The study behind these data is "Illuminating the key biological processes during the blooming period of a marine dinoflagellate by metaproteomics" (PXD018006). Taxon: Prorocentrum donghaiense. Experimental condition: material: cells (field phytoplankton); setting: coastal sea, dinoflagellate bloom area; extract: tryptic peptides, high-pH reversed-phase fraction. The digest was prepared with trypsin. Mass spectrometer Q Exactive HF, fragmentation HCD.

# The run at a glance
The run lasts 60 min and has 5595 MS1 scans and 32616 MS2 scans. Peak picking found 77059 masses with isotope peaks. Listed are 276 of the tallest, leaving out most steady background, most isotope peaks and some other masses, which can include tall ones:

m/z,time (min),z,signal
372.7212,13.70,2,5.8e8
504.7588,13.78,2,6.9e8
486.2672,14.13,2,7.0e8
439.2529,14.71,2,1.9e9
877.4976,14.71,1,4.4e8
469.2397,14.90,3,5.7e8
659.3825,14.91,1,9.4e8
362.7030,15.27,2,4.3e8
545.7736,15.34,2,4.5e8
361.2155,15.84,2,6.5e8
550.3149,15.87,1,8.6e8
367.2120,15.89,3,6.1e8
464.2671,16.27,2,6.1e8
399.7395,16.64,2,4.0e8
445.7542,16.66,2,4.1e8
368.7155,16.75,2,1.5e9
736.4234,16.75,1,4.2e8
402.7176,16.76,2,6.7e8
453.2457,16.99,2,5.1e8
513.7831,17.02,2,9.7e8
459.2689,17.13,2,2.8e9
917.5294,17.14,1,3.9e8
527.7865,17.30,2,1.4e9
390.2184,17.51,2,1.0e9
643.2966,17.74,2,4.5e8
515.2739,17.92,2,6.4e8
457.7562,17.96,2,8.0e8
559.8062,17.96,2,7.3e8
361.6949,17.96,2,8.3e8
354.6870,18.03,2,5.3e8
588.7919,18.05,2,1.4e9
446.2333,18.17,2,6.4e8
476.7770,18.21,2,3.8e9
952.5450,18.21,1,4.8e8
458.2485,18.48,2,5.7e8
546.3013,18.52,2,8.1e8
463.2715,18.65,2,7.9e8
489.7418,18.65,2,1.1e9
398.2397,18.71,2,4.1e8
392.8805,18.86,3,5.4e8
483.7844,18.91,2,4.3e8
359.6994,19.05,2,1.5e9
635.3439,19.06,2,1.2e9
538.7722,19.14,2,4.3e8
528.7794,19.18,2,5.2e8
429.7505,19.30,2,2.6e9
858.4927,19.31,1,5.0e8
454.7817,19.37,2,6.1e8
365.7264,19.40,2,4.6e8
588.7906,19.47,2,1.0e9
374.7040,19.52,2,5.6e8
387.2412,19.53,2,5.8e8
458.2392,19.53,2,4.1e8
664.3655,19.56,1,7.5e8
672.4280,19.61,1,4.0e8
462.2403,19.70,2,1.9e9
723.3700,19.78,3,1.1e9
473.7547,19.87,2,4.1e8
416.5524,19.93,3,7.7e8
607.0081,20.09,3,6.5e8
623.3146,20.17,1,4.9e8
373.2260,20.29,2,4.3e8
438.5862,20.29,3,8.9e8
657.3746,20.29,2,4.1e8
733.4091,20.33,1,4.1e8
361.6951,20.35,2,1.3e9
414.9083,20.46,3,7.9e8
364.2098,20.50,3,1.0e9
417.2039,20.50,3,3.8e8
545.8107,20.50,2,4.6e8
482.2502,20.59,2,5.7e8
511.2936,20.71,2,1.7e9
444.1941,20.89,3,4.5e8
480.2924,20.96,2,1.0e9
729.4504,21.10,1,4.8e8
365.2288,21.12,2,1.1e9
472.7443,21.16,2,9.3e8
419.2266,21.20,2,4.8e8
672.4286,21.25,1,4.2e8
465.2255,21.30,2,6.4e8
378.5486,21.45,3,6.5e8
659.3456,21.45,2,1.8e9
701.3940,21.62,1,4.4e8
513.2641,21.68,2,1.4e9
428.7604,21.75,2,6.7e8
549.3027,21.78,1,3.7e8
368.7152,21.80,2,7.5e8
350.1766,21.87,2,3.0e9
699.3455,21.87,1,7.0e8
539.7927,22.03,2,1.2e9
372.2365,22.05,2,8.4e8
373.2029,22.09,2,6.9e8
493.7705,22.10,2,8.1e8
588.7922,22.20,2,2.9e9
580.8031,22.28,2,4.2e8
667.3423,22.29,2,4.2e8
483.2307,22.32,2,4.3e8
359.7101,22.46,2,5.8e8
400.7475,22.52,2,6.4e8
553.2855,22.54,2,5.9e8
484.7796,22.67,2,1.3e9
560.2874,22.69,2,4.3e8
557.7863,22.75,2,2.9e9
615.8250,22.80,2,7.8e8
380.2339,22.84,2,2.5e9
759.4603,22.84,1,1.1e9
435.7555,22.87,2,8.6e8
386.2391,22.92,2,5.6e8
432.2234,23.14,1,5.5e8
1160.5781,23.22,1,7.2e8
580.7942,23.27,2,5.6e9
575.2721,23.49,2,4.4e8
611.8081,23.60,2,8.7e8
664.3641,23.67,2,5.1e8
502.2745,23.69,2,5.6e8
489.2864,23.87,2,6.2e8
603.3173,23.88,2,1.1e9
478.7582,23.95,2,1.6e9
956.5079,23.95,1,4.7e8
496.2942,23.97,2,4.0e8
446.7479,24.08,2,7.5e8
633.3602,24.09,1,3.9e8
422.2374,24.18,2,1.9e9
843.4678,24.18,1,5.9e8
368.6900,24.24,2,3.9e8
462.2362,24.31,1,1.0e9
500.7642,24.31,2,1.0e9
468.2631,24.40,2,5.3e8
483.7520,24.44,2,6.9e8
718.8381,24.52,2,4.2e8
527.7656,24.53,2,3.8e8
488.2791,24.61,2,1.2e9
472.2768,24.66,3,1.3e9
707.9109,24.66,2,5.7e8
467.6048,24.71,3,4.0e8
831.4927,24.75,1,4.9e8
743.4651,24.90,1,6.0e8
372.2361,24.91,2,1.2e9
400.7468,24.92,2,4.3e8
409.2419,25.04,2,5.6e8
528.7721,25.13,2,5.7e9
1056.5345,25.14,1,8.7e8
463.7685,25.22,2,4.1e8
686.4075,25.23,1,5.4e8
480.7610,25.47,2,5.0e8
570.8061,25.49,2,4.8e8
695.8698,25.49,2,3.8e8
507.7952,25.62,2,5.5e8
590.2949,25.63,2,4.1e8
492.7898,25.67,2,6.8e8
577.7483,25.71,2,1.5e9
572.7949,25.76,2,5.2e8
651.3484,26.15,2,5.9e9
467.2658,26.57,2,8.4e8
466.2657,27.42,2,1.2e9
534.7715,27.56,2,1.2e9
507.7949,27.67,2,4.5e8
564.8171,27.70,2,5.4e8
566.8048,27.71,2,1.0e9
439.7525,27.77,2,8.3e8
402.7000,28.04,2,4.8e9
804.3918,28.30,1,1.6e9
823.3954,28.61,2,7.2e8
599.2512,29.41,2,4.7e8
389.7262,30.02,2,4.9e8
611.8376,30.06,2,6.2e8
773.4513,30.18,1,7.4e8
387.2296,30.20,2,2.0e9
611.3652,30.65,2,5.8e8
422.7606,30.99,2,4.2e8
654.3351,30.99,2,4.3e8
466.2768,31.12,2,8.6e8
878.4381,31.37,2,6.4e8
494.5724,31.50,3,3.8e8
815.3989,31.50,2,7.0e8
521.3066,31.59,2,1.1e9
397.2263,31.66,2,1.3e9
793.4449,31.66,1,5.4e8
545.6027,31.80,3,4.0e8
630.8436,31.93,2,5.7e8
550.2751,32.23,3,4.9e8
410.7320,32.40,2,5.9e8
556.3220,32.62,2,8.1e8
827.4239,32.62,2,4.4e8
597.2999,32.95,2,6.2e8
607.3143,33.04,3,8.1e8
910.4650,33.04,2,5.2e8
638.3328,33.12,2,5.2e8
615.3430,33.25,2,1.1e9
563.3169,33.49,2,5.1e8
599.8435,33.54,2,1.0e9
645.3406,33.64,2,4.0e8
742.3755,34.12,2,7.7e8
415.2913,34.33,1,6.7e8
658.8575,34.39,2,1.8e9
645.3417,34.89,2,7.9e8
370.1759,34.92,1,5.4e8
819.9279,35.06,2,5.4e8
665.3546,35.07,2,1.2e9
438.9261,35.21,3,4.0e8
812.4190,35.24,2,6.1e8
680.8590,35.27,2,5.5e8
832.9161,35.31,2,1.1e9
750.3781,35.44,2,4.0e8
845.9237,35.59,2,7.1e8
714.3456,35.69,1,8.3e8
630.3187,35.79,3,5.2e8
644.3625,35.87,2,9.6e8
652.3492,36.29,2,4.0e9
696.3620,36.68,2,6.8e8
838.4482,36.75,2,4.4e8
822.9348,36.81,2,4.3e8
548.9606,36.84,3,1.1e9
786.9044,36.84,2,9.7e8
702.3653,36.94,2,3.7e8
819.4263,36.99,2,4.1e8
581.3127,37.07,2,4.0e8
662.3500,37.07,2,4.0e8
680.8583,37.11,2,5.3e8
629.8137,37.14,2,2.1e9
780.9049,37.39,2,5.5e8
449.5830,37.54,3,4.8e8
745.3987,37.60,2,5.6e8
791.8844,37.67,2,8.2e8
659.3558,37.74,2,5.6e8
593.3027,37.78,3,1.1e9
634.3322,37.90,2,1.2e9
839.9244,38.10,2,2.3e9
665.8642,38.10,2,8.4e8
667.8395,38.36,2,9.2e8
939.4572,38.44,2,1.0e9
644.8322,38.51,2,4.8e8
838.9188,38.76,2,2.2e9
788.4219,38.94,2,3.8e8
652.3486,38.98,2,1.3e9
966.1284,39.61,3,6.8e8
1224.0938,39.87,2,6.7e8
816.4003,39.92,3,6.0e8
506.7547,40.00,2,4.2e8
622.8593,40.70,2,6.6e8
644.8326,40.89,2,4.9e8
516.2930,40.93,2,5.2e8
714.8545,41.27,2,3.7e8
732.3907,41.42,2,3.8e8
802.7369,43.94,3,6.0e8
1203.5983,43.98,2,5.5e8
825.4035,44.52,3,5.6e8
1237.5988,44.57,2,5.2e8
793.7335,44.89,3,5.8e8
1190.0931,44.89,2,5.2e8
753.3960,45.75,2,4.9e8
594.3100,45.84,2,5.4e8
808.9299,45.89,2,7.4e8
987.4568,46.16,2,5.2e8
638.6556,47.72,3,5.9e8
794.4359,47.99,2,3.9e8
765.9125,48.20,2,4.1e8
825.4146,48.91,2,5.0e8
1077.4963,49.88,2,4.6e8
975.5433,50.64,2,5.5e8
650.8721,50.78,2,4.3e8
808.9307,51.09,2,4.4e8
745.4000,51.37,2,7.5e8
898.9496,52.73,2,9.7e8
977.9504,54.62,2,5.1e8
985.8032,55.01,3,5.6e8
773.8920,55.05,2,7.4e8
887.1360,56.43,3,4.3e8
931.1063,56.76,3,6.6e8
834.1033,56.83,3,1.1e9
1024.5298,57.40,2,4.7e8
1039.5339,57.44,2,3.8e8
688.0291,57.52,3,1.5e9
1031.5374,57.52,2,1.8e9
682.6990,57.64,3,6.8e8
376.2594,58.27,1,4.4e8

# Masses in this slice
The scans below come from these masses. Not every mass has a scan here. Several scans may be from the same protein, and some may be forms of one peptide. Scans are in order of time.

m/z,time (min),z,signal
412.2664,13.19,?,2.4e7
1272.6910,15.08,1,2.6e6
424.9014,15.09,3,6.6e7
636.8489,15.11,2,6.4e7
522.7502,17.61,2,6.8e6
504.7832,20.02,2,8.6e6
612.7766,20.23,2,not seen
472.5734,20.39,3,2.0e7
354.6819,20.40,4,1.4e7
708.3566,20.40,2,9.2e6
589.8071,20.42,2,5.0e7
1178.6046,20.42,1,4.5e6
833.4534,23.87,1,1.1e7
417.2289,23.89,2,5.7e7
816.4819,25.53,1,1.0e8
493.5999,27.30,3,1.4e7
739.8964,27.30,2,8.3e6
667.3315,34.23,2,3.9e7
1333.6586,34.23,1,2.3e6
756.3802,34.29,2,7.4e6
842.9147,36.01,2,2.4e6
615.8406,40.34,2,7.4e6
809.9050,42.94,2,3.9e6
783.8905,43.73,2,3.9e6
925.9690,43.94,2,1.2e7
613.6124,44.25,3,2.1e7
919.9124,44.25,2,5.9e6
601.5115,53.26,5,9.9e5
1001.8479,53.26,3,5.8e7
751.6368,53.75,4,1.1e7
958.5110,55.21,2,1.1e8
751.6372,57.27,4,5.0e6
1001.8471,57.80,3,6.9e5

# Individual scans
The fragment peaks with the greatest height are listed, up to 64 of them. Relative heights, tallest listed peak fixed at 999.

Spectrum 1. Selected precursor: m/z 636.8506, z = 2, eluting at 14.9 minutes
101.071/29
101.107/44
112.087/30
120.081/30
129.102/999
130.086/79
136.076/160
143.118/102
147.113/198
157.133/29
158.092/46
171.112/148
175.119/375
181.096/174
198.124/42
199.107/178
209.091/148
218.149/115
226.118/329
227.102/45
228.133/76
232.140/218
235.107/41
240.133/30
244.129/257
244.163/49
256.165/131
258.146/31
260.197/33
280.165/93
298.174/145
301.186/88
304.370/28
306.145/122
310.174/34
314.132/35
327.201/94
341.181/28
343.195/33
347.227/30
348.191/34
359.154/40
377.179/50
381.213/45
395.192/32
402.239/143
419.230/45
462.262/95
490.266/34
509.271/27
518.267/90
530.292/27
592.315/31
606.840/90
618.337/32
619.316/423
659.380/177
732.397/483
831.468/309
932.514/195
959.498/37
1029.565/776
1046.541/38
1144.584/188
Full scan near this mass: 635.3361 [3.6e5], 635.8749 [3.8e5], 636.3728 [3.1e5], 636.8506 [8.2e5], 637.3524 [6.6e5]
Assignments:
* 175.119 = y1 +R
* 518.267 = y4 +NTQ
* 619.316 = y5 +T
* 732.397 = y6 +I
* 831.468 = y7 +V
* 932.514 = y8 +T
* 1029.565 = y9 +P
* 1144.584 = y10 +D
* 244.129 = b2 +KD
* 341.181 = b3 +P
* 158.092 = y1-17
* 226.118 = b2-18
* 227.102 = b2-17
* 101.107 = a1
* 171.112 = int(PT-28)
* 181.096 = int(PT-18)
* 199.107 = int(PT)
* 280.165 = int(PTV-18)
* 298.174 = int(PTV)
* 314.132 = int(DPT)
* 101.071 = imm(Q)
* 112.087 = imm(R-17)
Candidates:
* KDPTVITNTQR (prob. 0.99)

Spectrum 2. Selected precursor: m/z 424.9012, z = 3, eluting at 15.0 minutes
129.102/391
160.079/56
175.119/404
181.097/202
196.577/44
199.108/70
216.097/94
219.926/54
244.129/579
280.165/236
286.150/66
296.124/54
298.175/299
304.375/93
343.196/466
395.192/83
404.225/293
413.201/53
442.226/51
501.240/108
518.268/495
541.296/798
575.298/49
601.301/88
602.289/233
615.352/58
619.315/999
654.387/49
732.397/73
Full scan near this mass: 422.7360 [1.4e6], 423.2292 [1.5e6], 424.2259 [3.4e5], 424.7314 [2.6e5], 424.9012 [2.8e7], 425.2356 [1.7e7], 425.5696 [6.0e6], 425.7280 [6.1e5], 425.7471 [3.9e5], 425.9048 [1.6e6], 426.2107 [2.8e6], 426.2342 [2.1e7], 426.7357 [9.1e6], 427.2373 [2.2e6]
The same neutral mass as scan 1, in a different charge state and at about the same time. Recurring here: that scan's b2, y1, y4, y5 and y6.
Assignments:
* 175.119 = y1 +R
* 404.225 = y3 +TQ
* 518.268 = y4 +N
* 619.315 = y5 +T
* 732.397 = y6 +I
* 244.129 = b2 +KD
* 442.226 = b4 +PT
* 541.296 = b5 +V
* 654.387 = b6 +I
* 286.150 = y2-17
* 501.240 = y4-17
* 601.301 = y5-18
* 602.289 = y5-17
* 181.097 = int(PT-18)
* 199.108 = int(PT)
* 216.097 = int(TN)
* 280.165 = int(PTV-18)
* 298.175 = int(PTV)
* 413.201 = int(DPTV)
Candidates:
* KDPTVITNTQR (prob. 0.99)

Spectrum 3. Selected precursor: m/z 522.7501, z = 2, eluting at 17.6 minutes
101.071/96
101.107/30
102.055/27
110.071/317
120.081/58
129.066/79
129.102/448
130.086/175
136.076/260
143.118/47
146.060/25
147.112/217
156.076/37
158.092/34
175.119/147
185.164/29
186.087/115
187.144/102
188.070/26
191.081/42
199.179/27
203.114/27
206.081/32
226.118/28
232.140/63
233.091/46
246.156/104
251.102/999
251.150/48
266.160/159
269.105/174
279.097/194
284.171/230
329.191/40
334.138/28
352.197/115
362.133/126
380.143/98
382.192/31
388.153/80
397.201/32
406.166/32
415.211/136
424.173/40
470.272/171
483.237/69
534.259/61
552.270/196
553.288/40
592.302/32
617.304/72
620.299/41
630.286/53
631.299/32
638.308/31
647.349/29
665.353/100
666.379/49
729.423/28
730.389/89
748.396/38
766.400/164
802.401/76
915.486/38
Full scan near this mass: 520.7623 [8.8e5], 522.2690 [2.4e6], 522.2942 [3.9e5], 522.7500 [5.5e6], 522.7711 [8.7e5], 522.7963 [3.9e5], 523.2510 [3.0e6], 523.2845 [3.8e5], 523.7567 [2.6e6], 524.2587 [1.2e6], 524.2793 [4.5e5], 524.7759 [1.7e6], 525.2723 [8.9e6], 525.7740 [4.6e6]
Assignments:
* 147.112 = y1 +K
* 284.171 = y2 +H
* 415.211 = y3 +M
* 552.270 = y4 +H
* 665.353 = y5 +I
* 766.400 = y6 +T
* 279.097 = b2 +DY
* 380.143 = b3 +T
* 630.286 = b5 +IH
* 129.102 = y1-18
* 130.086 = y1-17
* 266.160 = y2-18
* 397.201 = y3-18
* 534.259 = y4-18
* 748.396 = y6-18
* 362.133 = b3-18
* 251.102 = a2
* 251.150 = int(IH)
* 269.105 = int(HM)
* 352.197 = int(TIH)
* 382.192 = int(IHM)
* 406.166 = int(HMH)
* 483.237 = int(TIHM)
* 101.107 = imm(K)
* 110.071 = imm(H)
* 136.076 = imm(Y)
Candidates:
* DYTIHMHK (prob. 0.99)

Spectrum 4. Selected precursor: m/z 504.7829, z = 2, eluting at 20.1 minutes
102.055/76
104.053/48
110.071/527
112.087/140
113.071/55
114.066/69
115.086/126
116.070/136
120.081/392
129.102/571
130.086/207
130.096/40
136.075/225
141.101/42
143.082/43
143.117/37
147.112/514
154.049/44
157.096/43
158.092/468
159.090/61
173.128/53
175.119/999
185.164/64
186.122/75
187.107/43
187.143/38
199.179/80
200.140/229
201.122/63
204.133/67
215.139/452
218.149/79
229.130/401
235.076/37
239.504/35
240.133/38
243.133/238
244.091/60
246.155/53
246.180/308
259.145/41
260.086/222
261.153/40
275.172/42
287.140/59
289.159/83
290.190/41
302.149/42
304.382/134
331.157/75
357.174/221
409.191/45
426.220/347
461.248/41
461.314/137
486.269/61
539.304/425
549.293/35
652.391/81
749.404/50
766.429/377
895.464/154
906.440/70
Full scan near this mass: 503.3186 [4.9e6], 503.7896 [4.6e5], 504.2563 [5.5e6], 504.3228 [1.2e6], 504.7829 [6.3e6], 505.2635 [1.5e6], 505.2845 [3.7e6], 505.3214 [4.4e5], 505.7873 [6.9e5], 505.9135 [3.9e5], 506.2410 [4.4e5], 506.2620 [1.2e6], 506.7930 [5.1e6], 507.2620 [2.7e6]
Assignments:
* 175.119 = y1 +R
* 289.159 = y2 +N
* 426.220 = y3 +H
* 539.304 = y4 +L
* 652.391 = y5 +I
* 766.429 = y6 +N
* 895.464 = y7 +E
* 243.133 = b2 +LE
* 357.174 = b3 +N
* 158.092 = y1-17
* 409.191 = y3-17
* 749.404 = y6-17
* 215.139 = a2
* 244.091 = int(EN)
* 102.055 = imm(E)
* 110.071 = imm(H)
* 112.087 = imm(R-17)
Candidates:
* LENILHNR (prob. 0.99)

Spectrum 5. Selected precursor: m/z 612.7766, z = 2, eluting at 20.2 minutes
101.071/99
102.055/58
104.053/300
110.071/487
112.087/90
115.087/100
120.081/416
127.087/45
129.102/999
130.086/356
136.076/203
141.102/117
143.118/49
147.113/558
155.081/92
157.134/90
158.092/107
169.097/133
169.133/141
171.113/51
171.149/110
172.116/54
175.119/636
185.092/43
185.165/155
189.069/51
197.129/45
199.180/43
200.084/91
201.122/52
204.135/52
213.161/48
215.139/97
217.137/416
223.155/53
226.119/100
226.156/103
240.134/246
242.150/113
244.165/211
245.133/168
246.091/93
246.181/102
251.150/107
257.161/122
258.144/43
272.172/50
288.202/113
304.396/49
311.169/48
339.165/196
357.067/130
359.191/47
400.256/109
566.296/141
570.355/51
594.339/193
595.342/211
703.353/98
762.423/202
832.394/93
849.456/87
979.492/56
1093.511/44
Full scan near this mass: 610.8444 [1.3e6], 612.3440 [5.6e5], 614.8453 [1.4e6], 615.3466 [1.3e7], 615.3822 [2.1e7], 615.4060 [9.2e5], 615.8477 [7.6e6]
Assignments:
* 147.113 = y1 +K
* 566.296 = y5
* 703.353 = y6 +H
* 832.394 = y7 +E
* 1093.511 = y10 +GGF
* 189.069 = b2 +MG
* 246.091 = b3 +G
* 129.102 = y1-18
* 130.086 = y1-17
* 101.071 = imm(Q)
* 102.055 = imm(E)
* 104.053 = imm(M)
* 110.071 = imm(H)
* 120.081 = imm(F)
Candidates:
* MGGFEHSQGFK (prob. 0.95)

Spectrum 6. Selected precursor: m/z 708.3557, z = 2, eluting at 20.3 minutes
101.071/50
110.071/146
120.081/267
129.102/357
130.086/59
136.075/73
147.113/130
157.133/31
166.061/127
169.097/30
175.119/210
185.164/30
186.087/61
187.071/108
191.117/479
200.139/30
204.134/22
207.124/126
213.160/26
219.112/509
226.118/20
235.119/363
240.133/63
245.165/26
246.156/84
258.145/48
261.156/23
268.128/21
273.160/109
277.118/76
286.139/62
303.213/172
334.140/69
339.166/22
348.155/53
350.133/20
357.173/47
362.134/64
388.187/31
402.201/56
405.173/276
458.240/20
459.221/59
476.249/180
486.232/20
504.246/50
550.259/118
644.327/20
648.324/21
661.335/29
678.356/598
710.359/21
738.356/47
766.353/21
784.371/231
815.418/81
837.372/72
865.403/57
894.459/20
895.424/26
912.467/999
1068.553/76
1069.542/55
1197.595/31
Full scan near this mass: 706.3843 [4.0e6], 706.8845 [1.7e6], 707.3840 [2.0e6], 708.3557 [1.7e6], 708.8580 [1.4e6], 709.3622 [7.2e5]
Assignments:
* 147.113 = y1 +K
* 303.213 = y2 +R
* 678.356 = y5 +PYD
* 815.418 = y6 +H
* 912.467 = y7 +P
* 1068.553 = y9 +GV
* 1197.595 = y10 +E
* 219.112 = b2 +AF
* 348.155 = b3 +E
* 405.173 = b4 +G
* 504.246 = b5 +V
* 738.356 = b7 +PH
* 129.102 = y1-18
* 130.086 = y1-17
* 661.335 = y5-17
* 894.459 = y7-18
* 486.232 = b5-18
* 191.117 = a2
* 476.249 = a5
* 710.359 = a7
* 187.071 = int(EG)
* 207.124 = int(PH-28)
* 235.119 = int(PH)
* 268.128 = int(EGV-18)
* 277.118 = int(FE)
* 286.139 = int(EGV)
* 334.140 = int(FEG)
* 110.071 = imm(H)
* 120.081 = imm(F)
* 136.075 = imm(Y)
Candidates:
* AFEGVPHPYDRK (prob. 0.99)

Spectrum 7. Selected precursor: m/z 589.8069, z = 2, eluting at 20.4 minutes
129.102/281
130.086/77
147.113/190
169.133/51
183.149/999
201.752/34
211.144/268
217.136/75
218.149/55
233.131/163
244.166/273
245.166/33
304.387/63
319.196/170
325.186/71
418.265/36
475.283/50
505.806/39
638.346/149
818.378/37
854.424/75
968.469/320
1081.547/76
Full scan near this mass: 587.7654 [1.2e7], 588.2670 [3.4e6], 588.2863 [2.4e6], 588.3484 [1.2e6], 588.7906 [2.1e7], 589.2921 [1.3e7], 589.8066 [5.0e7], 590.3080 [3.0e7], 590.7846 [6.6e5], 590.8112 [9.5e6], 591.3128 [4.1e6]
Assignments:
* 147.113 = y1 +K
* 218.149 = y2 +A
* 319.196 = y3 +T
* 418.265 = y4 +V
* 475.283 = y5 +G
* 638.346 = y6 +Y
* 854.424 = y8 +SE
* 968.469 = y9 +N
* 1081.547 = y10 +L
* 211.144 = b2 +PL
* 325.186 = b3 +N
* 129.102 = y1-18
* 130.086 = y1-17
* 183.149 = a2
Candidates:
* PLNSEYGVTAK (prob. 0.99)

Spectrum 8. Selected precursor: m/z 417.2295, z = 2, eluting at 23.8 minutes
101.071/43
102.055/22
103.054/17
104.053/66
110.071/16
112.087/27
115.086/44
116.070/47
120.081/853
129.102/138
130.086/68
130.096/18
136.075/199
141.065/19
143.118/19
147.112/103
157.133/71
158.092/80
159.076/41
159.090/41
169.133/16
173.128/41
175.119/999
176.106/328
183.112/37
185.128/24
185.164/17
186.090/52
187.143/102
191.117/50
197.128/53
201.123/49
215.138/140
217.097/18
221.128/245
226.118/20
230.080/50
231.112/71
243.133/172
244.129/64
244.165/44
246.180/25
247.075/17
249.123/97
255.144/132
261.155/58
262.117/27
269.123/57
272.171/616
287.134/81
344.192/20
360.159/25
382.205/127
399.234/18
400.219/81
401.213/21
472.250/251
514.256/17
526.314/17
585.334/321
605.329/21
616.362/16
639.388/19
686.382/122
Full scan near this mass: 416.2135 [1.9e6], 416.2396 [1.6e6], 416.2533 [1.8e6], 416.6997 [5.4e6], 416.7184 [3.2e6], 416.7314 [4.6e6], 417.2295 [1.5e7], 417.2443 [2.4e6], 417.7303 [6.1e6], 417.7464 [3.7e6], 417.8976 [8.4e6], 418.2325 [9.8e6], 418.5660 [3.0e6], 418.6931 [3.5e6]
Assignments:
* 175.119 = y1 +R
* 272.171 = y2 +P
* 401.213 = y3 +E
* 472.250 = y4 +A
* 585.334 = y5 +I
* 686.382 = y6 +T
* 249.123 = b2 +FT
* 158.092 = y1-17
* 255.144 = y2-17
* 231.112 = b2-18
* 344.192 = b3-18
* 221.128 = a2
* 157.133 = int(IA-28)
* 185.128 = int(IA)
* 187.143 = int(TI-28)
* 197.128 = int(TI-18)
* 215.138 = int(TI)
* 102.055 = imm(E)
* 112.087 = imm(R-17)
* 120.081 = imm(F)
Candidates:
* FTIAEPR (prob. 0.99)

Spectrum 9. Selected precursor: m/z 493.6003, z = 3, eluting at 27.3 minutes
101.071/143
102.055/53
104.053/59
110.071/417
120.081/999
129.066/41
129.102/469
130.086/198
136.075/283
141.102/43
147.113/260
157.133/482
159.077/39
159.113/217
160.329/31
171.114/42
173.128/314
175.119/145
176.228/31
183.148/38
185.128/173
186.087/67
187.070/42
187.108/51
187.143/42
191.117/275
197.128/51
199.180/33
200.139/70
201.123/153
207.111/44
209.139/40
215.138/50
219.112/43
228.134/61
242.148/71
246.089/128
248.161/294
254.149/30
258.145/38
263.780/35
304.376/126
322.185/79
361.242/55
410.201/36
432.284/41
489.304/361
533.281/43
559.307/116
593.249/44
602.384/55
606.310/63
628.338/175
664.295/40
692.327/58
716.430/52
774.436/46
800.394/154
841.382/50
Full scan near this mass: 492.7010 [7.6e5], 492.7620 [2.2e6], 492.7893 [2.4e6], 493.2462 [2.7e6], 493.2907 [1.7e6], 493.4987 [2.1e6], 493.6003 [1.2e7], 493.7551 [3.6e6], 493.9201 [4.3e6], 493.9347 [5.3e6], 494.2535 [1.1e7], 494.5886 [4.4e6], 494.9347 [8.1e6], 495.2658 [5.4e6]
Assignments:
* 147.113 = y1 +K
* 248.161 = y2 +T
* 361.242 = y3 +I
* 432.284 = y4 +A
* 489.304 = y5 +G
* 602.384 = y6 +I
* 716.430 = y7 +N
* 593.249 = b5
* 692.327 = b6 +V
* 129.102 = y1-18
* 130.086 = y1-17
* 242.148 = int(IGA)
* 258.145 = int(SVA)
* 120.081 = imm(F)
Candidates:
* FKDDSVANIGAITK (prob. 0.99)

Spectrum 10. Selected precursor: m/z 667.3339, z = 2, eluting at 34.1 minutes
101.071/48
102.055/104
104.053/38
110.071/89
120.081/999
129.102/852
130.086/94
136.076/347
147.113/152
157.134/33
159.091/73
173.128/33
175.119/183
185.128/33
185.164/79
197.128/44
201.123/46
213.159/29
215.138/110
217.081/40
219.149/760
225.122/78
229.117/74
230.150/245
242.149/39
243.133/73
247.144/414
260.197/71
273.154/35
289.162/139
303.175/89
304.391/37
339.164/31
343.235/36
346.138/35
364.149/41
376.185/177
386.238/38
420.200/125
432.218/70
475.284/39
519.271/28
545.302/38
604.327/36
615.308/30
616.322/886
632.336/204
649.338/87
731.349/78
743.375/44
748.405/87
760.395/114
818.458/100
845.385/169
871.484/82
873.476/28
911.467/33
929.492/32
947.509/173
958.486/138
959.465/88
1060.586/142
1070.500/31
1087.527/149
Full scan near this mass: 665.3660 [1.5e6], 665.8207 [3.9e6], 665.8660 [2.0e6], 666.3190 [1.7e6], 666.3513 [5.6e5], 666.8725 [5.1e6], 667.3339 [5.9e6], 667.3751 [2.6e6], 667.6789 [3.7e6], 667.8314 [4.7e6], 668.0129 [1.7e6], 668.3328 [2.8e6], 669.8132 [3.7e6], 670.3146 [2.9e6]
Assignments:
* 175.119 = y1 +R
* 289.162 = y3 +GG
* 420.200 = y4 +M
* 519.271 = y5 +V
* 616.322 = y6 +P
* 731.349 = y7 +D
* 845.385 = y8 +N
* 1087.527 = y10 +EL
* 247.144 = b2 +FV
* 376.185 = b3 +E
* 1070.500 = y10-17
* 219.149 = a2
* 197.128 = int(PV)
* 201.123 = int(VE-28)
* 215.138 = int(EL-28)
* 225.122 = int(EL-18)
* 229.117 = int(VE)
* 243.133 = int(EL)
* 102.055 = imm(E)
* 104.053 = imm(M)
* 120.081 = imm(F)
Candidates:
* FVELNDPVMGGR (prob. 0.99)

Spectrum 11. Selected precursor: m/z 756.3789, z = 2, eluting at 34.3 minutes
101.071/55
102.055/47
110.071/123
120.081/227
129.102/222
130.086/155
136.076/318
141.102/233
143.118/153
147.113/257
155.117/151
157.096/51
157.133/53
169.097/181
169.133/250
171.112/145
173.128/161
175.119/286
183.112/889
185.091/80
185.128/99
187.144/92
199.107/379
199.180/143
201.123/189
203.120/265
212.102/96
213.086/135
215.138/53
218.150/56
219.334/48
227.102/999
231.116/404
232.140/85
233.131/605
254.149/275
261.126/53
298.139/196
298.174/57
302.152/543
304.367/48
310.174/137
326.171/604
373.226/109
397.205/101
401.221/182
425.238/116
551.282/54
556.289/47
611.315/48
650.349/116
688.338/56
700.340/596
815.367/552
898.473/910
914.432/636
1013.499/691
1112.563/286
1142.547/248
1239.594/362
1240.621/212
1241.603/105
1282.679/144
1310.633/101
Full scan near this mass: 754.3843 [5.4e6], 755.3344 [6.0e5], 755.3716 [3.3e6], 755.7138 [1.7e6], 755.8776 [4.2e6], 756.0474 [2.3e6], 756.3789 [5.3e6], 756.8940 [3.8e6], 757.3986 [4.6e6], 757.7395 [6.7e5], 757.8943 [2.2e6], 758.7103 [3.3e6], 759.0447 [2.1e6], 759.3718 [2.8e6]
Assignments:
* 175.119 = y1 +R
* 556.289 = y4 +FYA
* 700.340 = y6 +GS
* 815.367 = y7 +D
* 914.432 = y8 +V
* 1013.499 = y9 +V
* 1142.547 = y10 +E
* 1239.594 = y11 +P
* 1310.633 = y12 +A
* 201.123 = b2 +VT
* 183.112 = b2-18
* 254.149 = b3-18
* 173.128 = a2
* 298.139 = int(APE)
* 326.171 = int(PEV)
* 397.205 = int(APEV)
* 425.238 = int(PEVV)
* 102.055 = imm(E)
* 120.081 = imm(F)
* 136.076 = imm(Y)
Candidates:
* VTAPEVVDGSFYAR isolated at M+1 (prob. 0.99)

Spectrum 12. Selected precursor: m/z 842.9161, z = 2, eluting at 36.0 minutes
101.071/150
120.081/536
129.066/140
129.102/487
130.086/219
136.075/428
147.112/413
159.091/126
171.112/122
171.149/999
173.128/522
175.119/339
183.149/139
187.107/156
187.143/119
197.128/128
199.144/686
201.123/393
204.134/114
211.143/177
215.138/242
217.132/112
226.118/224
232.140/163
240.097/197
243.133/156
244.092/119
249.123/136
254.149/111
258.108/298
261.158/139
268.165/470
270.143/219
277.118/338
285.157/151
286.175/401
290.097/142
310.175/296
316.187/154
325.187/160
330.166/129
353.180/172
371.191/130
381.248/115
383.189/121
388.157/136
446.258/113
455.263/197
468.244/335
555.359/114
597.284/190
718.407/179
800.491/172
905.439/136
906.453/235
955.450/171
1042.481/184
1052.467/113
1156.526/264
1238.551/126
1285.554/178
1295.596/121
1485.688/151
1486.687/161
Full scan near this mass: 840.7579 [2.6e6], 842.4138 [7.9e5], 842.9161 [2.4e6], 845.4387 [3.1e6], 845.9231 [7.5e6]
Assignments:
* 147.112 = y1 +K
* 310.175 = y2 +Y
* 468.244 = y4 +GT
* 597.284 = y5 +E
* 955.450 = y8 +NPF
* 1042.481 = y9 +S
* 1156.526 = y10 +N
* 1485.688 = y13 +SLE
* 199.144 = b2 +VV
* 286.175 = b3 +S
* 129.102 = y1-18
* 130.086 = y1-17
* 268.165 = b3-18
* 381.248 = b4-18
* 171.149 = a2
* 173.128 = int(SL-28)
* 187.107 = int(VS)
* 201.123 = int(SL)
* 215.138 = int(LE-28)
* 243.133 = int(LE)
* 244.092 = int(EN)
* 249.123 = int(FE-28)
* 277.118 = int(FE)
* 330.166 = int(SLE)
* 120.081 = imm(F)
* 136.075 = imm(Y)
* 1486.687 = y13 M+1
Candidates:
* VVSLENSNPFEGTYK isolated at M+1 (prob. 0.99)

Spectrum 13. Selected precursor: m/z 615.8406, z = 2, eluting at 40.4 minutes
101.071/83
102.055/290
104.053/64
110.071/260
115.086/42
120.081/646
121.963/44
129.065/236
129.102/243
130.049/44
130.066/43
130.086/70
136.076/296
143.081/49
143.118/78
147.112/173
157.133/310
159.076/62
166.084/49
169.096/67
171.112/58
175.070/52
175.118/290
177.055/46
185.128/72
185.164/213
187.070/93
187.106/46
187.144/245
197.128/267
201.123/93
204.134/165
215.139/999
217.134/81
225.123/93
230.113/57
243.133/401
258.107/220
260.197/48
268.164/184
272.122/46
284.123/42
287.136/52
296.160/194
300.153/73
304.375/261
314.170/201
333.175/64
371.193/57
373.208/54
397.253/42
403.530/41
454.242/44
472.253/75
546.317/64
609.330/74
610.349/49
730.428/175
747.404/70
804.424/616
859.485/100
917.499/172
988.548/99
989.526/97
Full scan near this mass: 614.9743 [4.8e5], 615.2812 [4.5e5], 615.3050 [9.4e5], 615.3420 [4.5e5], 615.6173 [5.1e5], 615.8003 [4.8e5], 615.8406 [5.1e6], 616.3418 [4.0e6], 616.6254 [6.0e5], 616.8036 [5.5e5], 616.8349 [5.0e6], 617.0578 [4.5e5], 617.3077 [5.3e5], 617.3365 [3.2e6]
Assignments:
* 147.112 = y1 +K
* 204.134 = y2 +G
* 333.175 = y3 +E
* 747.404 = y7
* 804.424 = y8 +G
* 917.499 = y9 +I
* 988.548 = y10 +A
* 243.133 = b2 +EI
* 314.170 = b3 +A
* 129.102 = y1-18
* 130.086 = y1-17
* 187.106 = y2-17
* 225.123 = b2-18
* 296.160 = b3-18
* 102.055 = a1
* 215.139 = a2
* 143.118 = int(IG-28)
* 157.133 = int(IA-28)
* 159.076 = int(EG-28)
* 171.112 = int(IG)
* 185.128 = int(IA)
* 187.070 = int(EG)
* 300.153 = int(LEG)
* 120.081 = imm(F)
Candidates:
* EIAIGGPFLEGK (prob. 0.99)

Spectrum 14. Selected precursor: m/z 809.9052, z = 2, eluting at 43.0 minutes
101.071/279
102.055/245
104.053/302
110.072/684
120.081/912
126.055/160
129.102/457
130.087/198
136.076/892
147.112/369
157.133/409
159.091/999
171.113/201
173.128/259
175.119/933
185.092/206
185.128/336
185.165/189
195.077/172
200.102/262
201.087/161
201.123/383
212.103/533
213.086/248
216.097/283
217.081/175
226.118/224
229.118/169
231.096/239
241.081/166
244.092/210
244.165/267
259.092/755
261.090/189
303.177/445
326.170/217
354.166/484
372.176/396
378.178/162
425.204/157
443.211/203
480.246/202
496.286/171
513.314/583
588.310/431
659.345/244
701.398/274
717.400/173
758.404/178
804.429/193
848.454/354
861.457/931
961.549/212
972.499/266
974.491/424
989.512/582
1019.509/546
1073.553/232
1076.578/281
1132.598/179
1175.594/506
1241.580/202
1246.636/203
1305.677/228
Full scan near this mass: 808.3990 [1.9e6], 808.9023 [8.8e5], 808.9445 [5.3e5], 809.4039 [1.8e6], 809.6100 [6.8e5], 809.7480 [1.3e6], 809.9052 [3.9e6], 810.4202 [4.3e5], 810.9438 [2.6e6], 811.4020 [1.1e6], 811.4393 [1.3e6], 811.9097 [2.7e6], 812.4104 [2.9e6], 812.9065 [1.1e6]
Assignments:
* 175.119 = y1 +R
* 513.314 = y4 +PQL
* 717.400 = y6 +GF
* 804.429 = y7 +S
* 861.457 = y8 +G
* 989.512 = y9 +Q
* 1175.594 = y10 +W
* 1246.636 = y11 +A
* 259.092 = b2 +EE
* 372.176 = b3 +L
* 443.211 = b4 +A
* 496.286 = y4-17
* 972.499 = y9-17
* 241.081 = b2-18
* 354.166 = b3-18
* 425.204 = b4-18
* 102.055 = a1
* 231.096 = a2
* 157.133 = int(LA-28)
* 185.128 = int(LA)
* 226.118 = int(PQ)
* 101.071 = imm(Q)
* 120.081 = imm(F)
* 159.091 = imm(W)
Candidates:
* EELAWQGSGFPQLR isolated at M+1 (prob. 0.99)

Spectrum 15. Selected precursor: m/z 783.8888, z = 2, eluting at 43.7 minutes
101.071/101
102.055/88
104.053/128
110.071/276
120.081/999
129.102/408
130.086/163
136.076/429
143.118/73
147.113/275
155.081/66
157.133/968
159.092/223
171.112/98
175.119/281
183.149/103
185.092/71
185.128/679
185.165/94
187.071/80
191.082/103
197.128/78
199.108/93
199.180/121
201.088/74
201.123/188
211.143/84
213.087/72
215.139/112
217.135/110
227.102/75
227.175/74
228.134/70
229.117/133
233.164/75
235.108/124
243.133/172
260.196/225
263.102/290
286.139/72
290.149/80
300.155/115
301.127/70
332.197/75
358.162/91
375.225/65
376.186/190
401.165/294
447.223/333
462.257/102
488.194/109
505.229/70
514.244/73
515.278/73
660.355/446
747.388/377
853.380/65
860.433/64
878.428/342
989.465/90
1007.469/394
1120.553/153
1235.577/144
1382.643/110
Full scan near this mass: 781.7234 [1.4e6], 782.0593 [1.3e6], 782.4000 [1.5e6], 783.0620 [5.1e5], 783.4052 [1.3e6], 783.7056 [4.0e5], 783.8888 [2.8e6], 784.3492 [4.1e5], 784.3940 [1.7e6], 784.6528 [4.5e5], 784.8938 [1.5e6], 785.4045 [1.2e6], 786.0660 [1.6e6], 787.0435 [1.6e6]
Assignments:
* 147.113 = y1 +K
* 260.196 = y2 +I
* 375.225 = y3 +D
* 462.257 = y4 +S
* 660.355 = y6 +PT
* 747.388 = y7 +S
* 878.428 = y8 +M
* 1007.469 = y9 +E
* 1120.553 = y10 +I
* 1235.577 = y11 +D
* 1382.643 = y12 +F
* 185.128 = b2 +AI
* 332.197 = b3 +F
* 447.223 = b4 +D
* 129.102 = y1-18
* 130.086 = y1-17
* 989.465 = y9-18
* 157.133 = a2
* 171.112 = int(PT-28)
* 185.092 = int(SP)
* 199.108 = int(PT)
* 201.123 = int(DI-28)
* 215.139 = int(IE-28)
* 229.117 = int(DI)
* 235.108 = int(FD-28)
* 243.133 = int(IE)
* 263.102 = int(FD)
* 286.139 = int(SPT)
* 358.162 = int(DIE)
* 376.186 = int(IFD)
* 401.165 = int(PTSD)
* 505.229 = int(FDIE)
* 102.055 = imm(E)
* 104.053 = imm(M)
* 120.081 = imm(F)
Candidates:
* AIFDIEMSPTSDIK (prob. 0.99)

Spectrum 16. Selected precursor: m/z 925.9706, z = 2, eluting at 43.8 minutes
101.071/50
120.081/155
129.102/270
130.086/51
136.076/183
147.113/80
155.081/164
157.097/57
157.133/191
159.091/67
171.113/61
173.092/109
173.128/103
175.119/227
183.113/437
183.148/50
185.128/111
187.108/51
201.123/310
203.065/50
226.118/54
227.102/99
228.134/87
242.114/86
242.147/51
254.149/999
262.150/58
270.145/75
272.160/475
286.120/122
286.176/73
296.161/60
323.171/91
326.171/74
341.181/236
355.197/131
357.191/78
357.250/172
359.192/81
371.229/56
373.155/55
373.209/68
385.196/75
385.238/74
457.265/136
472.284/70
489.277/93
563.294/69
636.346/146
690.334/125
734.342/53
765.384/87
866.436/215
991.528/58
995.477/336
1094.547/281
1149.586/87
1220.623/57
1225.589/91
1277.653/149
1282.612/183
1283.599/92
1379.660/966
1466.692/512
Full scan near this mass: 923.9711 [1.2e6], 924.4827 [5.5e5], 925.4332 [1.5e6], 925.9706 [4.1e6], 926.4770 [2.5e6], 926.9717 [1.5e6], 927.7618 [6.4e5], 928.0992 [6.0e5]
Assignments: -
Candidates: not identified

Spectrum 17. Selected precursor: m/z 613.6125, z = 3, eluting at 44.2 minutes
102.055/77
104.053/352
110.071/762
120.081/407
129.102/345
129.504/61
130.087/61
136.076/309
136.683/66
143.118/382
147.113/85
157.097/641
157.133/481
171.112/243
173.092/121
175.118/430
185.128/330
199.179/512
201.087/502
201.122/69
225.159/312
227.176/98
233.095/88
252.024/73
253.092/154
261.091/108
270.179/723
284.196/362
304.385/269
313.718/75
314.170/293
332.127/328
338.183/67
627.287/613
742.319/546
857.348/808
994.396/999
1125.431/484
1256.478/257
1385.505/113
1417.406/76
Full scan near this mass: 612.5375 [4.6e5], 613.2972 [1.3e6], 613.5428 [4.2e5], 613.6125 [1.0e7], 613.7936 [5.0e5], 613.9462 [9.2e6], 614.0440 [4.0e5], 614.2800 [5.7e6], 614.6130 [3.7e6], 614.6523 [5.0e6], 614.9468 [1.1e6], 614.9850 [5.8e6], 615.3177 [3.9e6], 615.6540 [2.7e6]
Assignments:
* 175.118 = y1 +R
* 338.183 = y2 +Y
* 627.287 = y5 +GTM
* 742.319 = y6 +D
* 857.348 = y7 +D
* 994.396 = y8 +H
* 1125.431 = y9 +M
* 1256.478 = y10 +M
* 1385.505 = y11 +E
* 157.097 = b2 +VG
* 270.179 = b3 +I
* 129.102 = a2
* 143.118 = int(GI-28)
* 157.133 = int(LA-28)
* 171.112 = int(GI)
* 173.092 = int(AE-28)
* 185.128 = int(LA)
* 199.179 = int(IL-28)
* 201.087 = int(AE)
* 227.176 = int(IL)
* 233.095 = int(TM)
* 253.092 = int(HD)
* 261.091 = int(EM)
* 284.196 = int(GIL)
* 314.170 = int(LAE)
* 332.127 = int(AEM)
* 102.055 = imm(E)
* 104.053 = imm(M)
* 110.071 = imm(H)
* 136.076 = imm(Y)
Candidates:
* VGILAEMMHDDGTMYR (prob. 0.50)
* VGLLAEMMHDDGTMYR (prob. 0.50)

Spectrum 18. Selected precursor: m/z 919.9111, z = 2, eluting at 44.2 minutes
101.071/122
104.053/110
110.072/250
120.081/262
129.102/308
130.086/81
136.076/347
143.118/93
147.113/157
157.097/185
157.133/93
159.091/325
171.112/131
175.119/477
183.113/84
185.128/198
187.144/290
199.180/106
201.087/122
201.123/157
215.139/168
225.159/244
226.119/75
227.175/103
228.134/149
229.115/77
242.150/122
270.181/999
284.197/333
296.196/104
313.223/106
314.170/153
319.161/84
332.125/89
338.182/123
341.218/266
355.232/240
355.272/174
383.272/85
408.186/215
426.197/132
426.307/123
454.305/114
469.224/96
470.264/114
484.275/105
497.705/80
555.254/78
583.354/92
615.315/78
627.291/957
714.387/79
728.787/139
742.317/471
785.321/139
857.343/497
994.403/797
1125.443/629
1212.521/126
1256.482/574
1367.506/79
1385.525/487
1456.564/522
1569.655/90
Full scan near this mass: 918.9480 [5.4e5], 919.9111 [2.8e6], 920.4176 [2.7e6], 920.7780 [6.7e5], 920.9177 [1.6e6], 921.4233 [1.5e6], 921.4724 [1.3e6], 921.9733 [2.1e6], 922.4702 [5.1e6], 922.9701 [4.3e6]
Assignments:
* 175.119 = y1 +R
* 338.182 = y2 +Y
* 469.224 = y3 +M
* 627.291 = y5 +GT
* 742.317 = y6 +D
* 857.343 = y7 +D
* 994.403 = y8 +H
* 497.705 = y8^2+
* 1125.443 = y9 +M
* 1256.482 = y10 +M
* 1385.525 = y11 +E
* 1456.564 = y12 +A
* 728.787 = y12^2+
* 1569.655 = y13 +L
* 785.321 = y13^2+
* 157.097 = b2 +VG
* 270.181 = b3 +I
* 454.305 = b5 +LA
* 714.387 = b7 +EM
* 1367.506 = y11-18
* 129.102 = a2
* 426.307 = a5
* 143.118 = int(GI-28)
* 157.133 = int(LA-28)
* 171.112 = int(GI)
* 185.128 = int(LA)
* 199.180 = int(IL-28)
* 201.087 = int(AE)
* 227.175 = int(IL)
* 284.197 = int(GIL)
* 314.170 = int(LAE)
* 332.125 = int(AEM)
* 355.232 = int(GILA)
* 104.053 = imm(M)
* 110.072 = imm(H)
* 136.076 = imm(Y)
Candidates:
* VGILAEMMHDDGTMYR (prob. 0.50)
* VGLLAEMMHDDGTMYR (prob. 0.50)

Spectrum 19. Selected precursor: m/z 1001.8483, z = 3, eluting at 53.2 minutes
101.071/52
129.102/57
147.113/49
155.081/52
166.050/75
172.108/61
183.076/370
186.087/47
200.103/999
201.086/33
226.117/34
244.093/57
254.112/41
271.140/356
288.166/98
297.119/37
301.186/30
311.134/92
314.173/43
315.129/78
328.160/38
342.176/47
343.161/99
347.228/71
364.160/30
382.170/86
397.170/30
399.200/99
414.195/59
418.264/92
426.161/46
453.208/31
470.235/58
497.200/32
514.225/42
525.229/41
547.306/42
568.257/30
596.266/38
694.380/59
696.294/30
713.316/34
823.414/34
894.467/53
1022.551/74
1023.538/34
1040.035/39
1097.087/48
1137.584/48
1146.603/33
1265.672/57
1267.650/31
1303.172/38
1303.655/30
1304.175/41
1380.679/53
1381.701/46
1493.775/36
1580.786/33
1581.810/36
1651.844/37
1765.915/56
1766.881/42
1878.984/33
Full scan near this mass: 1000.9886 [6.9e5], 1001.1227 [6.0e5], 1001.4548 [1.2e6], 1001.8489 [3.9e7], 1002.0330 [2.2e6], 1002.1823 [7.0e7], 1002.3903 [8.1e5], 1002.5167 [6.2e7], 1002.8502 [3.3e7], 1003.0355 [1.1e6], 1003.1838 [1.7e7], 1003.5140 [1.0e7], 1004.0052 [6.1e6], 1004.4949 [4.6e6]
Assignments:
* 147.113 = y1 +K
* 347.228 = y3 +SL
* 418.264 = y4 +A
* 547.306 = y5 +E
* 694.380 = y6 +F
* 823.414 = y7 +E
* 894.467 = y8 +A
* 1022.551 = y9 +K
* 1137.584 = y10 +D
* 1265.672 = y11 +K
* 1380.679 = y12 +D
* 1493.775 = y13 +I
* 1580.786 = y14 +S
* 1651.844 = y15 +A
* 1765.915 = y16 +N
* 1878.984 = y17 +I
* 1040.035 = y19^2+ +AE
* 1267.650 = y23^2+
* 1303.172 = y24^2+ +A
* 200.103 = b2 +AQ
* 271.140 = b3 +A
* 399.200 = b4 +Q
* 470.235 = b5 +A
* 713.316 = b7 +NE
* 129.102 = y1-18
* 183.076 = b2-17
* 254.112 = b3-17
* 382.170 = b4-17
* 453.208 = b5-17
* 696.294 = b7-17
* 172.108 = a2
* 186.087 = int(AN)
* 201.086 = int(AE)
* 244.093 = int(NE)
* 297.119 = int(ANE-18)
* 314.173 = int(IAE)
* 315.129 = int(ANE)
* 328.160 = int(QAQ)
* 343.161 = int(NEV)
* 414.195 = int(ANEV)
* 101.071 = imm(Q)
Candidates:
* AQAQANEVIAEINASIDKDKAEFEASLK (prob. 0.99)

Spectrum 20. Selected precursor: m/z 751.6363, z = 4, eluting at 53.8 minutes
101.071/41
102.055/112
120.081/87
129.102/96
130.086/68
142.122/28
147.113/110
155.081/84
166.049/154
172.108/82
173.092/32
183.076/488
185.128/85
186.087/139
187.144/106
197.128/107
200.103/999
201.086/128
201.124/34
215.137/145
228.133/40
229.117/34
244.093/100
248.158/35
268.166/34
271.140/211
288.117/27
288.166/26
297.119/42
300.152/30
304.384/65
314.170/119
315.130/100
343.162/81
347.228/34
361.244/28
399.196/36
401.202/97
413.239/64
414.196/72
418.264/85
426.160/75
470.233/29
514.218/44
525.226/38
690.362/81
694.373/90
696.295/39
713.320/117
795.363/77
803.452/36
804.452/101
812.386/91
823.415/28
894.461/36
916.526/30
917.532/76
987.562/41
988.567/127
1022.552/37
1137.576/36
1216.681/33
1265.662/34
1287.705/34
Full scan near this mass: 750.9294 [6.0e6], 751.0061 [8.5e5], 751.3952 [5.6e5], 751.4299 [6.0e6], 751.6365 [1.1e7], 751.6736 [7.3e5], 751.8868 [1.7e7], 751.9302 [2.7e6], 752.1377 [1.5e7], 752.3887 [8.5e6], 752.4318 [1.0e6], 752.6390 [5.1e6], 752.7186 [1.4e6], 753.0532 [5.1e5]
Same neutral mass as scan 19, at another charge. The peaks in common include that scan's y3, y4, y6, y7, y8, y9, y10 and y11.
Assignments:
* 147.113 = y1 +K
* 347.228 = y3 +SL
* 418.264 = y4 +A
* 694.373 = y6 +FE
* 823.415 = y7 +E
* 894.461 = y8 +A
* 1022.552 = y9 +K
* 1137.576 = y10 +D
* 1265.662 = y11 +K
* 200.103 = b2 +AQ
* 271.140 = b3 +A
* 399.196 = b4 +Q
* 470.233 = b5 +A
* 713.320 = b7 +NE
* 812.386 = b8 +V
* 129.102 = y1-18
* 130.086 = y1-17
* 201.124 = y4-17^2+
* 183.076 = b2-17
* 696.295 = b7-17
* 795.363 = b8-17
* 172.108 = a2
* 173.092 = int(AE-28)
* 185.128 = int(IA)
* 186.087 = int(AN)
* 201.086 = int(AE)
* 228.133 = int(IN)
* 229.117 = int(EV)
* 244.093 = int(NE)
* 288.117 = int(EAS)
* 297.119 = int(ANE-18)
* 314.170 = int(IAE)
* 315.130 = int(ANE)
* 343.162 = int(NEV)
* 413.239 = int(EVIA)
* 414.196 = int(ANEV)
* 101.071 = imm(Q)
* 102.055 = imm(E)
* 120.081 = imm(F)
Candidates:
* AQAQANEVIAEINASIDKDKAEFEASLK (prob. 0.99)
Probably co-isolated: LTADIALLAEEITK [z=2] - b2 215.137, y2 248.158, y3 361.244, b4 401.202, y6 690.362, y7 803.452, y8 916.526

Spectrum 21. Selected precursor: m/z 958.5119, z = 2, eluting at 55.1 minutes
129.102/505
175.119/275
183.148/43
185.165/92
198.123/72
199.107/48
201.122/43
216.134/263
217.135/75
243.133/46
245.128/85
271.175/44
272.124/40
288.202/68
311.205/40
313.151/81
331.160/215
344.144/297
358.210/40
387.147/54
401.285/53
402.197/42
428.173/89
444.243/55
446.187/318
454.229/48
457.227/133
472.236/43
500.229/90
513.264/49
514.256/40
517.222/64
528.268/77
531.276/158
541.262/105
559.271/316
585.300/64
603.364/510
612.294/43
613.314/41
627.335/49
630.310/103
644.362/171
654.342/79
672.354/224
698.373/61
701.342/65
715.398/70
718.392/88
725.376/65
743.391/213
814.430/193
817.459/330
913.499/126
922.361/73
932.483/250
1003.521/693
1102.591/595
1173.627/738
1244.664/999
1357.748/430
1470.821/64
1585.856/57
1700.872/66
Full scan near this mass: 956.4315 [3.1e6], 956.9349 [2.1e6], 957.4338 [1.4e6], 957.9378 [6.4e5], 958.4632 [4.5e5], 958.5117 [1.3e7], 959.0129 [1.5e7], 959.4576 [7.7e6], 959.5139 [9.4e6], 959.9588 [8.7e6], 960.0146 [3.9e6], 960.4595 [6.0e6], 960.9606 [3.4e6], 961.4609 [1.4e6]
Assignments:
* 175.119 = y1 +R
* 288.202 = y2 +I
* 401.285 = y3 +I
* 603.364 = y5 +AM
* 718.392 = y6 +D
* 817.459 = y7 +V
* 932.483 = y8 +D
* 1003.521 = y9 +A
* 1102.591 = y10 +V
* 1173.627 = y11 +A
* 1244.664 = y12 +A
* 1357.748 = y13 +L
* 1470.821 = y14 +L
* 1585.856 = y15 +D
* 1700.872 = y16 +D
* 216.134 = b2 +SK
* 331.160 = b3 +D
* 446.187 = b4 +D
* 559.271 = b5 +L
* 672.354 = b6 +L
* 743.391 = b7 +A
* 814.430 = b8 +A
* 913.499 = b9 +V
* 271.175 = y2-17
* 198.123 = b2-18
* 199.107 = b2-17
* 313.151 = b3-18
* 428.173 = b4-18
* 541.262 = b5-18
* 654.342 = b6-18
* 725.376 = b7-18
* 531.276 = a5
* 644.362 = a6
* 715.398 = a7
* 344.144 = int(DDL)
* 457.227 = int(DDLL)
* 472.236 = int(KDDL)
* 217.135 = b2 M+1
Candidates:
* SKDDLLAAVADVDAMIIR (prob. 0.75)

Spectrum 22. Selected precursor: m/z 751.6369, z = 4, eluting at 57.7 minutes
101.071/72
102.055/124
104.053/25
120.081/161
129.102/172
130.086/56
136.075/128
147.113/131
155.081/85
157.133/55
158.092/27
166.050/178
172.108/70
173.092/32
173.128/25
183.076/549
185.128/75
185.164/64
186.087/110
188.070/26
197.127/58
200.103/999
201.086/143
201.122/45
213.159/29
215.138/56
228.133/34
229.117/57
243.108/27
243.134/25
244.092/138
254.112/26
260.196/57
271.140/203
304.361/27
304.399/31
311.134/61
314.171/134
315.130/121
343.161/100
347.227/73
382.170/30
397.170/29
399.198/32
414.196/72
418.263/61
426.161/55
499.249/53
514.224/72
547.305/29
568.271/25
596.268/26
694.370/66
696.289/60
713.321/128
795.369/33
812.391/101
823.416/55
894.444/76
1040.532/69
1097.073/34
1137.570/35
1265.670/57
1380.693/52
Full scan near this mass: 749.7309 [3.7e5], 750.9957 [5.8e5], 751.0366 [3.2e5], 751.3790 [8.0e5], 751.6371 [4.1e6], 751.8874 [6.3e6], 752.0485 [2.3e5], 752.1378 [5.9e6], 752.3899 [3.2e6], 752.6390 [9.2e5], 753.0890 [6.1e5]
Same precursor as scan 20, but 4 min later. Shared peaks include that scan's y1, y3, y4, y6, y7, y8, y10 and y11.
Assignments:
* 147.113 = y1 +K
* 260.196 = y2 +L
* 347.227 = y3 +S
* 418.263 = y4 +A
* 547.305 = y5 +E
* 694.370 = y6 +F
* 823.416 = y7 +E
* 894.444 = y8 +A
* 1137.570 = y10 +DK
* 1265.670 = y11 +K
* 1380.693 = y12 +D
* 200.103 = b2 +AQ
* 271.140 = b3 +A
* 399.198 = b4 +Q
* 713.321 = b7 +ANE
* 812.391 = b8 +V
* 129.102 = y1-18
* 130.086 = y1-17
* 201.122 = y4-17^2+
* 183.076 = b2-17
* 254.112 = b3-17
* 382.170 = b4-17
* 696.289 = b7-17
* 795.369 = b8-17
* 172.108 = a2
* 157.133 = int(IA-28)
* 158.092 = int(AN-28)
* 173.092 = int(AE-28)
* 185.128 = int(IA)
* 185.164 = int(VI-28)
* 186.087 = int(AN)
* 201.086 = int(AE)
* 213.159 = int(VI)
* 215.138 = int(EI-28)
* 228.133 = int(IN)
* 229.117 = int(EV)
* 243.134 = int(EI)
* 244.092 = int(NE)
* 314.171 = int(IAE)
* 315.130 = int(ANE)
* 343.161 = int(NEV)
* 414.196 = int(ANEV)
* 101.071 = imm(Q)
* 102.055 = imm(E)
* 120.081 = imm(F)
Candidates:
* AQAQANEVIAEINASIDKDKAEFEASLK (prob. 0.99)

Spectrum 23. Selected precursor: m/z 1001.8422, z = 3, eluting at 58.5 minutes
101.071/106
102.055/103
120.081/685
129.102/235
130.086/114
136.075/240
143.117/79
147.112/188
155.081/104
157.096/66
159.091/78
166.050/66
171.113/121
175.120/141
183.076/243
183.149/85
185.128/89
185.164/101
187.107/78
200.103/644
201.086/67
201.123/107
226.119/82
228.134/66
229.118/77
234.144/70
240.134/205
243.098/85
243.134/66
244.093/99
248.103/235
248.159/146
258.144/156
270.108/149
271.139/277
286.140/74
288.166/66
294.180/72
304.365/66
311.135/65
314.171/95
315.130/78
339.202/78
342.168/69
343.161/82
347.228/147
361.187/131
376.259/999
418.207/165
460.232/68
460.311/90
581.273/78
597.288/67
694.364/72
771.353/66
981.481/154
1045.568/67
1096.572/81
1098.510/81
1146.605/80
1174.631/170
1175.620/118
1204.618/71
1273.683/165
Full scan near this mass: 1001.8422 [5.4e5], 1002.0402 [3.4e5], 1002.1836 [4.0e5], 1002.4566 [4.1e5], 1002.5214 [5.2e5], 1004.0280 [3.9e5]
The same neutral mass as scan 20, in a different charge state, but 5 min later. Recurring here: that scan's b2, b3, y1 and y3.
Assignments:
* 147.112 = y1 +K
* 347.228 = y3 +SL
* 1096.572 = y20^2+
* 200.103 = b2 +AQ
* 271.139 = b3 +A
* 129.102 = y1-18
* 130.086 = y1-17
* 201.123 = y4-17^2+
* 183.076 = b2-17
* 314.171 = int(IAE)
* 315.130 = int(ANE)
* 343.161 = int(NEV)
* 101.071 = imm(Q)
* 102.055 = imm(E)
* 120.081 = imm(F)
Candidates:
* AQAQANEVIAEINASIDKDKAEFEASLK (prob. 0.60)

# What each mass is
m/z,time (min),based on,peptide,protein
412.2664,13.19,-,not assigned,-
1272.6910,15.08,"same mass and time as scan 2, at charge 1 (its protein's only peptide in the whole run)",KDPTVITNTQR,Phosphoglycerate kinase (A0ABN9VWM9) (rests on one peptide)
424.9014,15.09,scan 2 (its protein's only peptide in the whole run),KDPTVITNTQR,Phosphoglycerate kinase (A0ABN9VWM9) (rests on one peptide)
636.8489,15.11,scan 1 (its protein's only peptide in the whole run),KDPTVITNTQR,Phosphoglycerate kinase (A0ABN9VWM9) (rests on one peptide)
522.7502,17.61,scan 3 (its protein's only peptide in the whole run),DYTIHMHK,60S ribosomal protein L31 (A0ABN9RAM5) (rests on one peptide)
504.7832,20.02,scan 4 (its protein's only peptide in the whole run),LENILHNR,mitogen-activated protein kinase kinase (A0ABN9WCT0) (rests on one peptide)
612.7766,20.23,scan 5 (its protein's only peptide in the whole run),MGGFEHSQGFK,Uncharacterized protein (A0ABN9V5V7) (rests on one peptide)
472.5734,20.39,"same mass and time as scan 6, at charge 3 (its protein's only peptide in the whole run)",AFEGVPHPYDRK,60S ribosomal protein L13a (A0ABN9SVQ1) (rests on one peptide)
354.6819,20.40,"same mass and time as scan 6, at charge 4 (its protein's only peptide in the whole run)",AFEGVPHPYDRK,60S ribosomal protein L13a (A0ABN9SVQ1) (rests on one peptide)
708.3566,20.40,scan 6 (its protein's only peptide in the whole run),AFEGVPHPYDRK,60S ribosomal protein L13a (A0ABN9SVQ1) (rests on one peptide)
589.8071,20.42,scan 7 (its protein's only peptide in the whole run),PLNSEYGVTAK,Photosystem I reaction center subunit IX (A0ABN9X4G8) (rests on one peptide)
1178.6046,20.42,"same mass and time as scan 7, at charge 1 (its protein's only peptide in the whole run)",PLNSEYGVTAK,Photosystem I reaction center subunit IX (A0ABN9X4G8) (rests on one peptide)
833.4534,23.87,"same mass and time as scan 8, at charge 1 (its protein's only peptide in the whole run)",FTIAEPR,Mitochondrial inner membrane protease subunit (A0ABN9PX65) (rests on one peptide)
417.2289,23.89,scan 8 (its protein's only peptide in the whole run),FTIAEPR,Mitochondrial inner membrane protease subunit (A0ABN9PX65) (rests on one peptide)
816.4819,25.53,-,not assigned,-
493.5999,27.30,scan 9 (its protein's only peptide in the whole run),FKDDSVANIGAITK,Uncharacterized protein (A0ABN9WWQ8) (rests on one peptide)
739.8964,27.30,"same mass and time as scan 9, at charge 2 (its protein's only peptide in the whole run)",FKDDSVANIGAITK,Uncharacterized protein (A0ABN9WWQ8) (rests on one peptide)
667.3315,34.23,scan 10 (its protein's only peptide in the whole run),FVELNDPVMGGR,NADH:ubiquinone oxidoreductase intermediate-associated protein 30 domain-containing protein (A0ABN9XAS0) (rests on one peptide)
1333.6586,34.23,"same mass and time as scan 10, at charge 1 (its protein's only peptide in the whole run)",FVELNDPVMGGR,NADH:ubiquinone oxidoreductase intermediate-associated protein 30 domain-containing protein (A0ABN9XAS0) (rests on one peptide)
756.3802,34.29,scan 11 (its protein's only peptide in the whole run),VTAPEVVDGSFYAR isolated at M+1,J domain-containing protein (A0ABN9TRN4) (rests on one peptide)
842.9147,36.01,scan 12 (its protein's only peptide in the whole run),VVSLENSNPFEGTYK isolated at M+1,Pyridine nucleotide-disulfide oxidoreductase domain-containing protein 1 (A0ABN9WCS3) (rests on one peptide)
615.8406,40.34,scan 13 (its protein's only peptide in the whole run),EIAIGGPFLEGK,VWFD domain-containing protein (A0ABN9U2C8) (rests on one peptide)
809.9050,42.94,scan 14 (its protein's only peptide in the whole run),EELAWQGSGFPQLR isolated at M+1,Uncharacterized protein (A0ABN9WFC4) (rests on one peptide)
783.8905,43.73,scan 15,AIFDIEMSPTSDIK,40S ribosomal protein S7 (A0ABN9VP68)
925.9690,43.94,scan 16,not assigned,-
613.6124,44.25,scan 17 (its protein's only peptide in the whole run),VGILAEMMHDDGTMYR (I or L uncertain),"3,4-dihydroxy-2-butanone 4-phosphate synthase (A0ABN9WB60) (rests on one peptide)"
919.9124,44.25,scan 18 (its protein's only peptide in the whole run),VGILAEMMHDDGTMYR (I or L uncertain),"3,4-dihydroxy-2-butanone 4-phosphate synthase (A0ABN9WB60) (rests on one peptide)"
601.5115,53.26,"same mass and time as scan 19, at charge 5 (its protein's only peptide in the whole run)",AQAQANEVIAEINASIDKDKAEFEASLK,Uncharacterized protein (A0ABN9XEL0) (rests on one peptide)
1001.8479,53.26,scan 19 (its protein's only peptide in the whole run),AQAQANEVIAEINASIDKDKAEFEASLK,Uncharacterized protein (A0ABN9XEL0) (rests on one peptide)
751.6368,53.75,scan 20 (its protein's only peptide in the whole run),AQAQANEVIAEINASIDKDKAEFEASLK,Uncharacterized protein (A0ABN9XEL0) (rests on one peptide)
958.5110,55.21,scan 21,SKDDLLAAVADVDAMIIR (uncertain),-
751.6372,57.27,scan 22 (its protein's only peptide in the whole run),AQAQANEVIAEINASIDKDKAEFEASLK,Uncharacterized protein (A0ABN9XEL0) (rests on one peptide)
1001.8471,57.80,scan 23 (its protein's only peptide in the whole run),AQAQANEVIAEINASIDKDKAEFEASLK (uncertain),"Uncharacterized protein (A0ABN9XEL0), if the peptide is right (rests on one peptide)"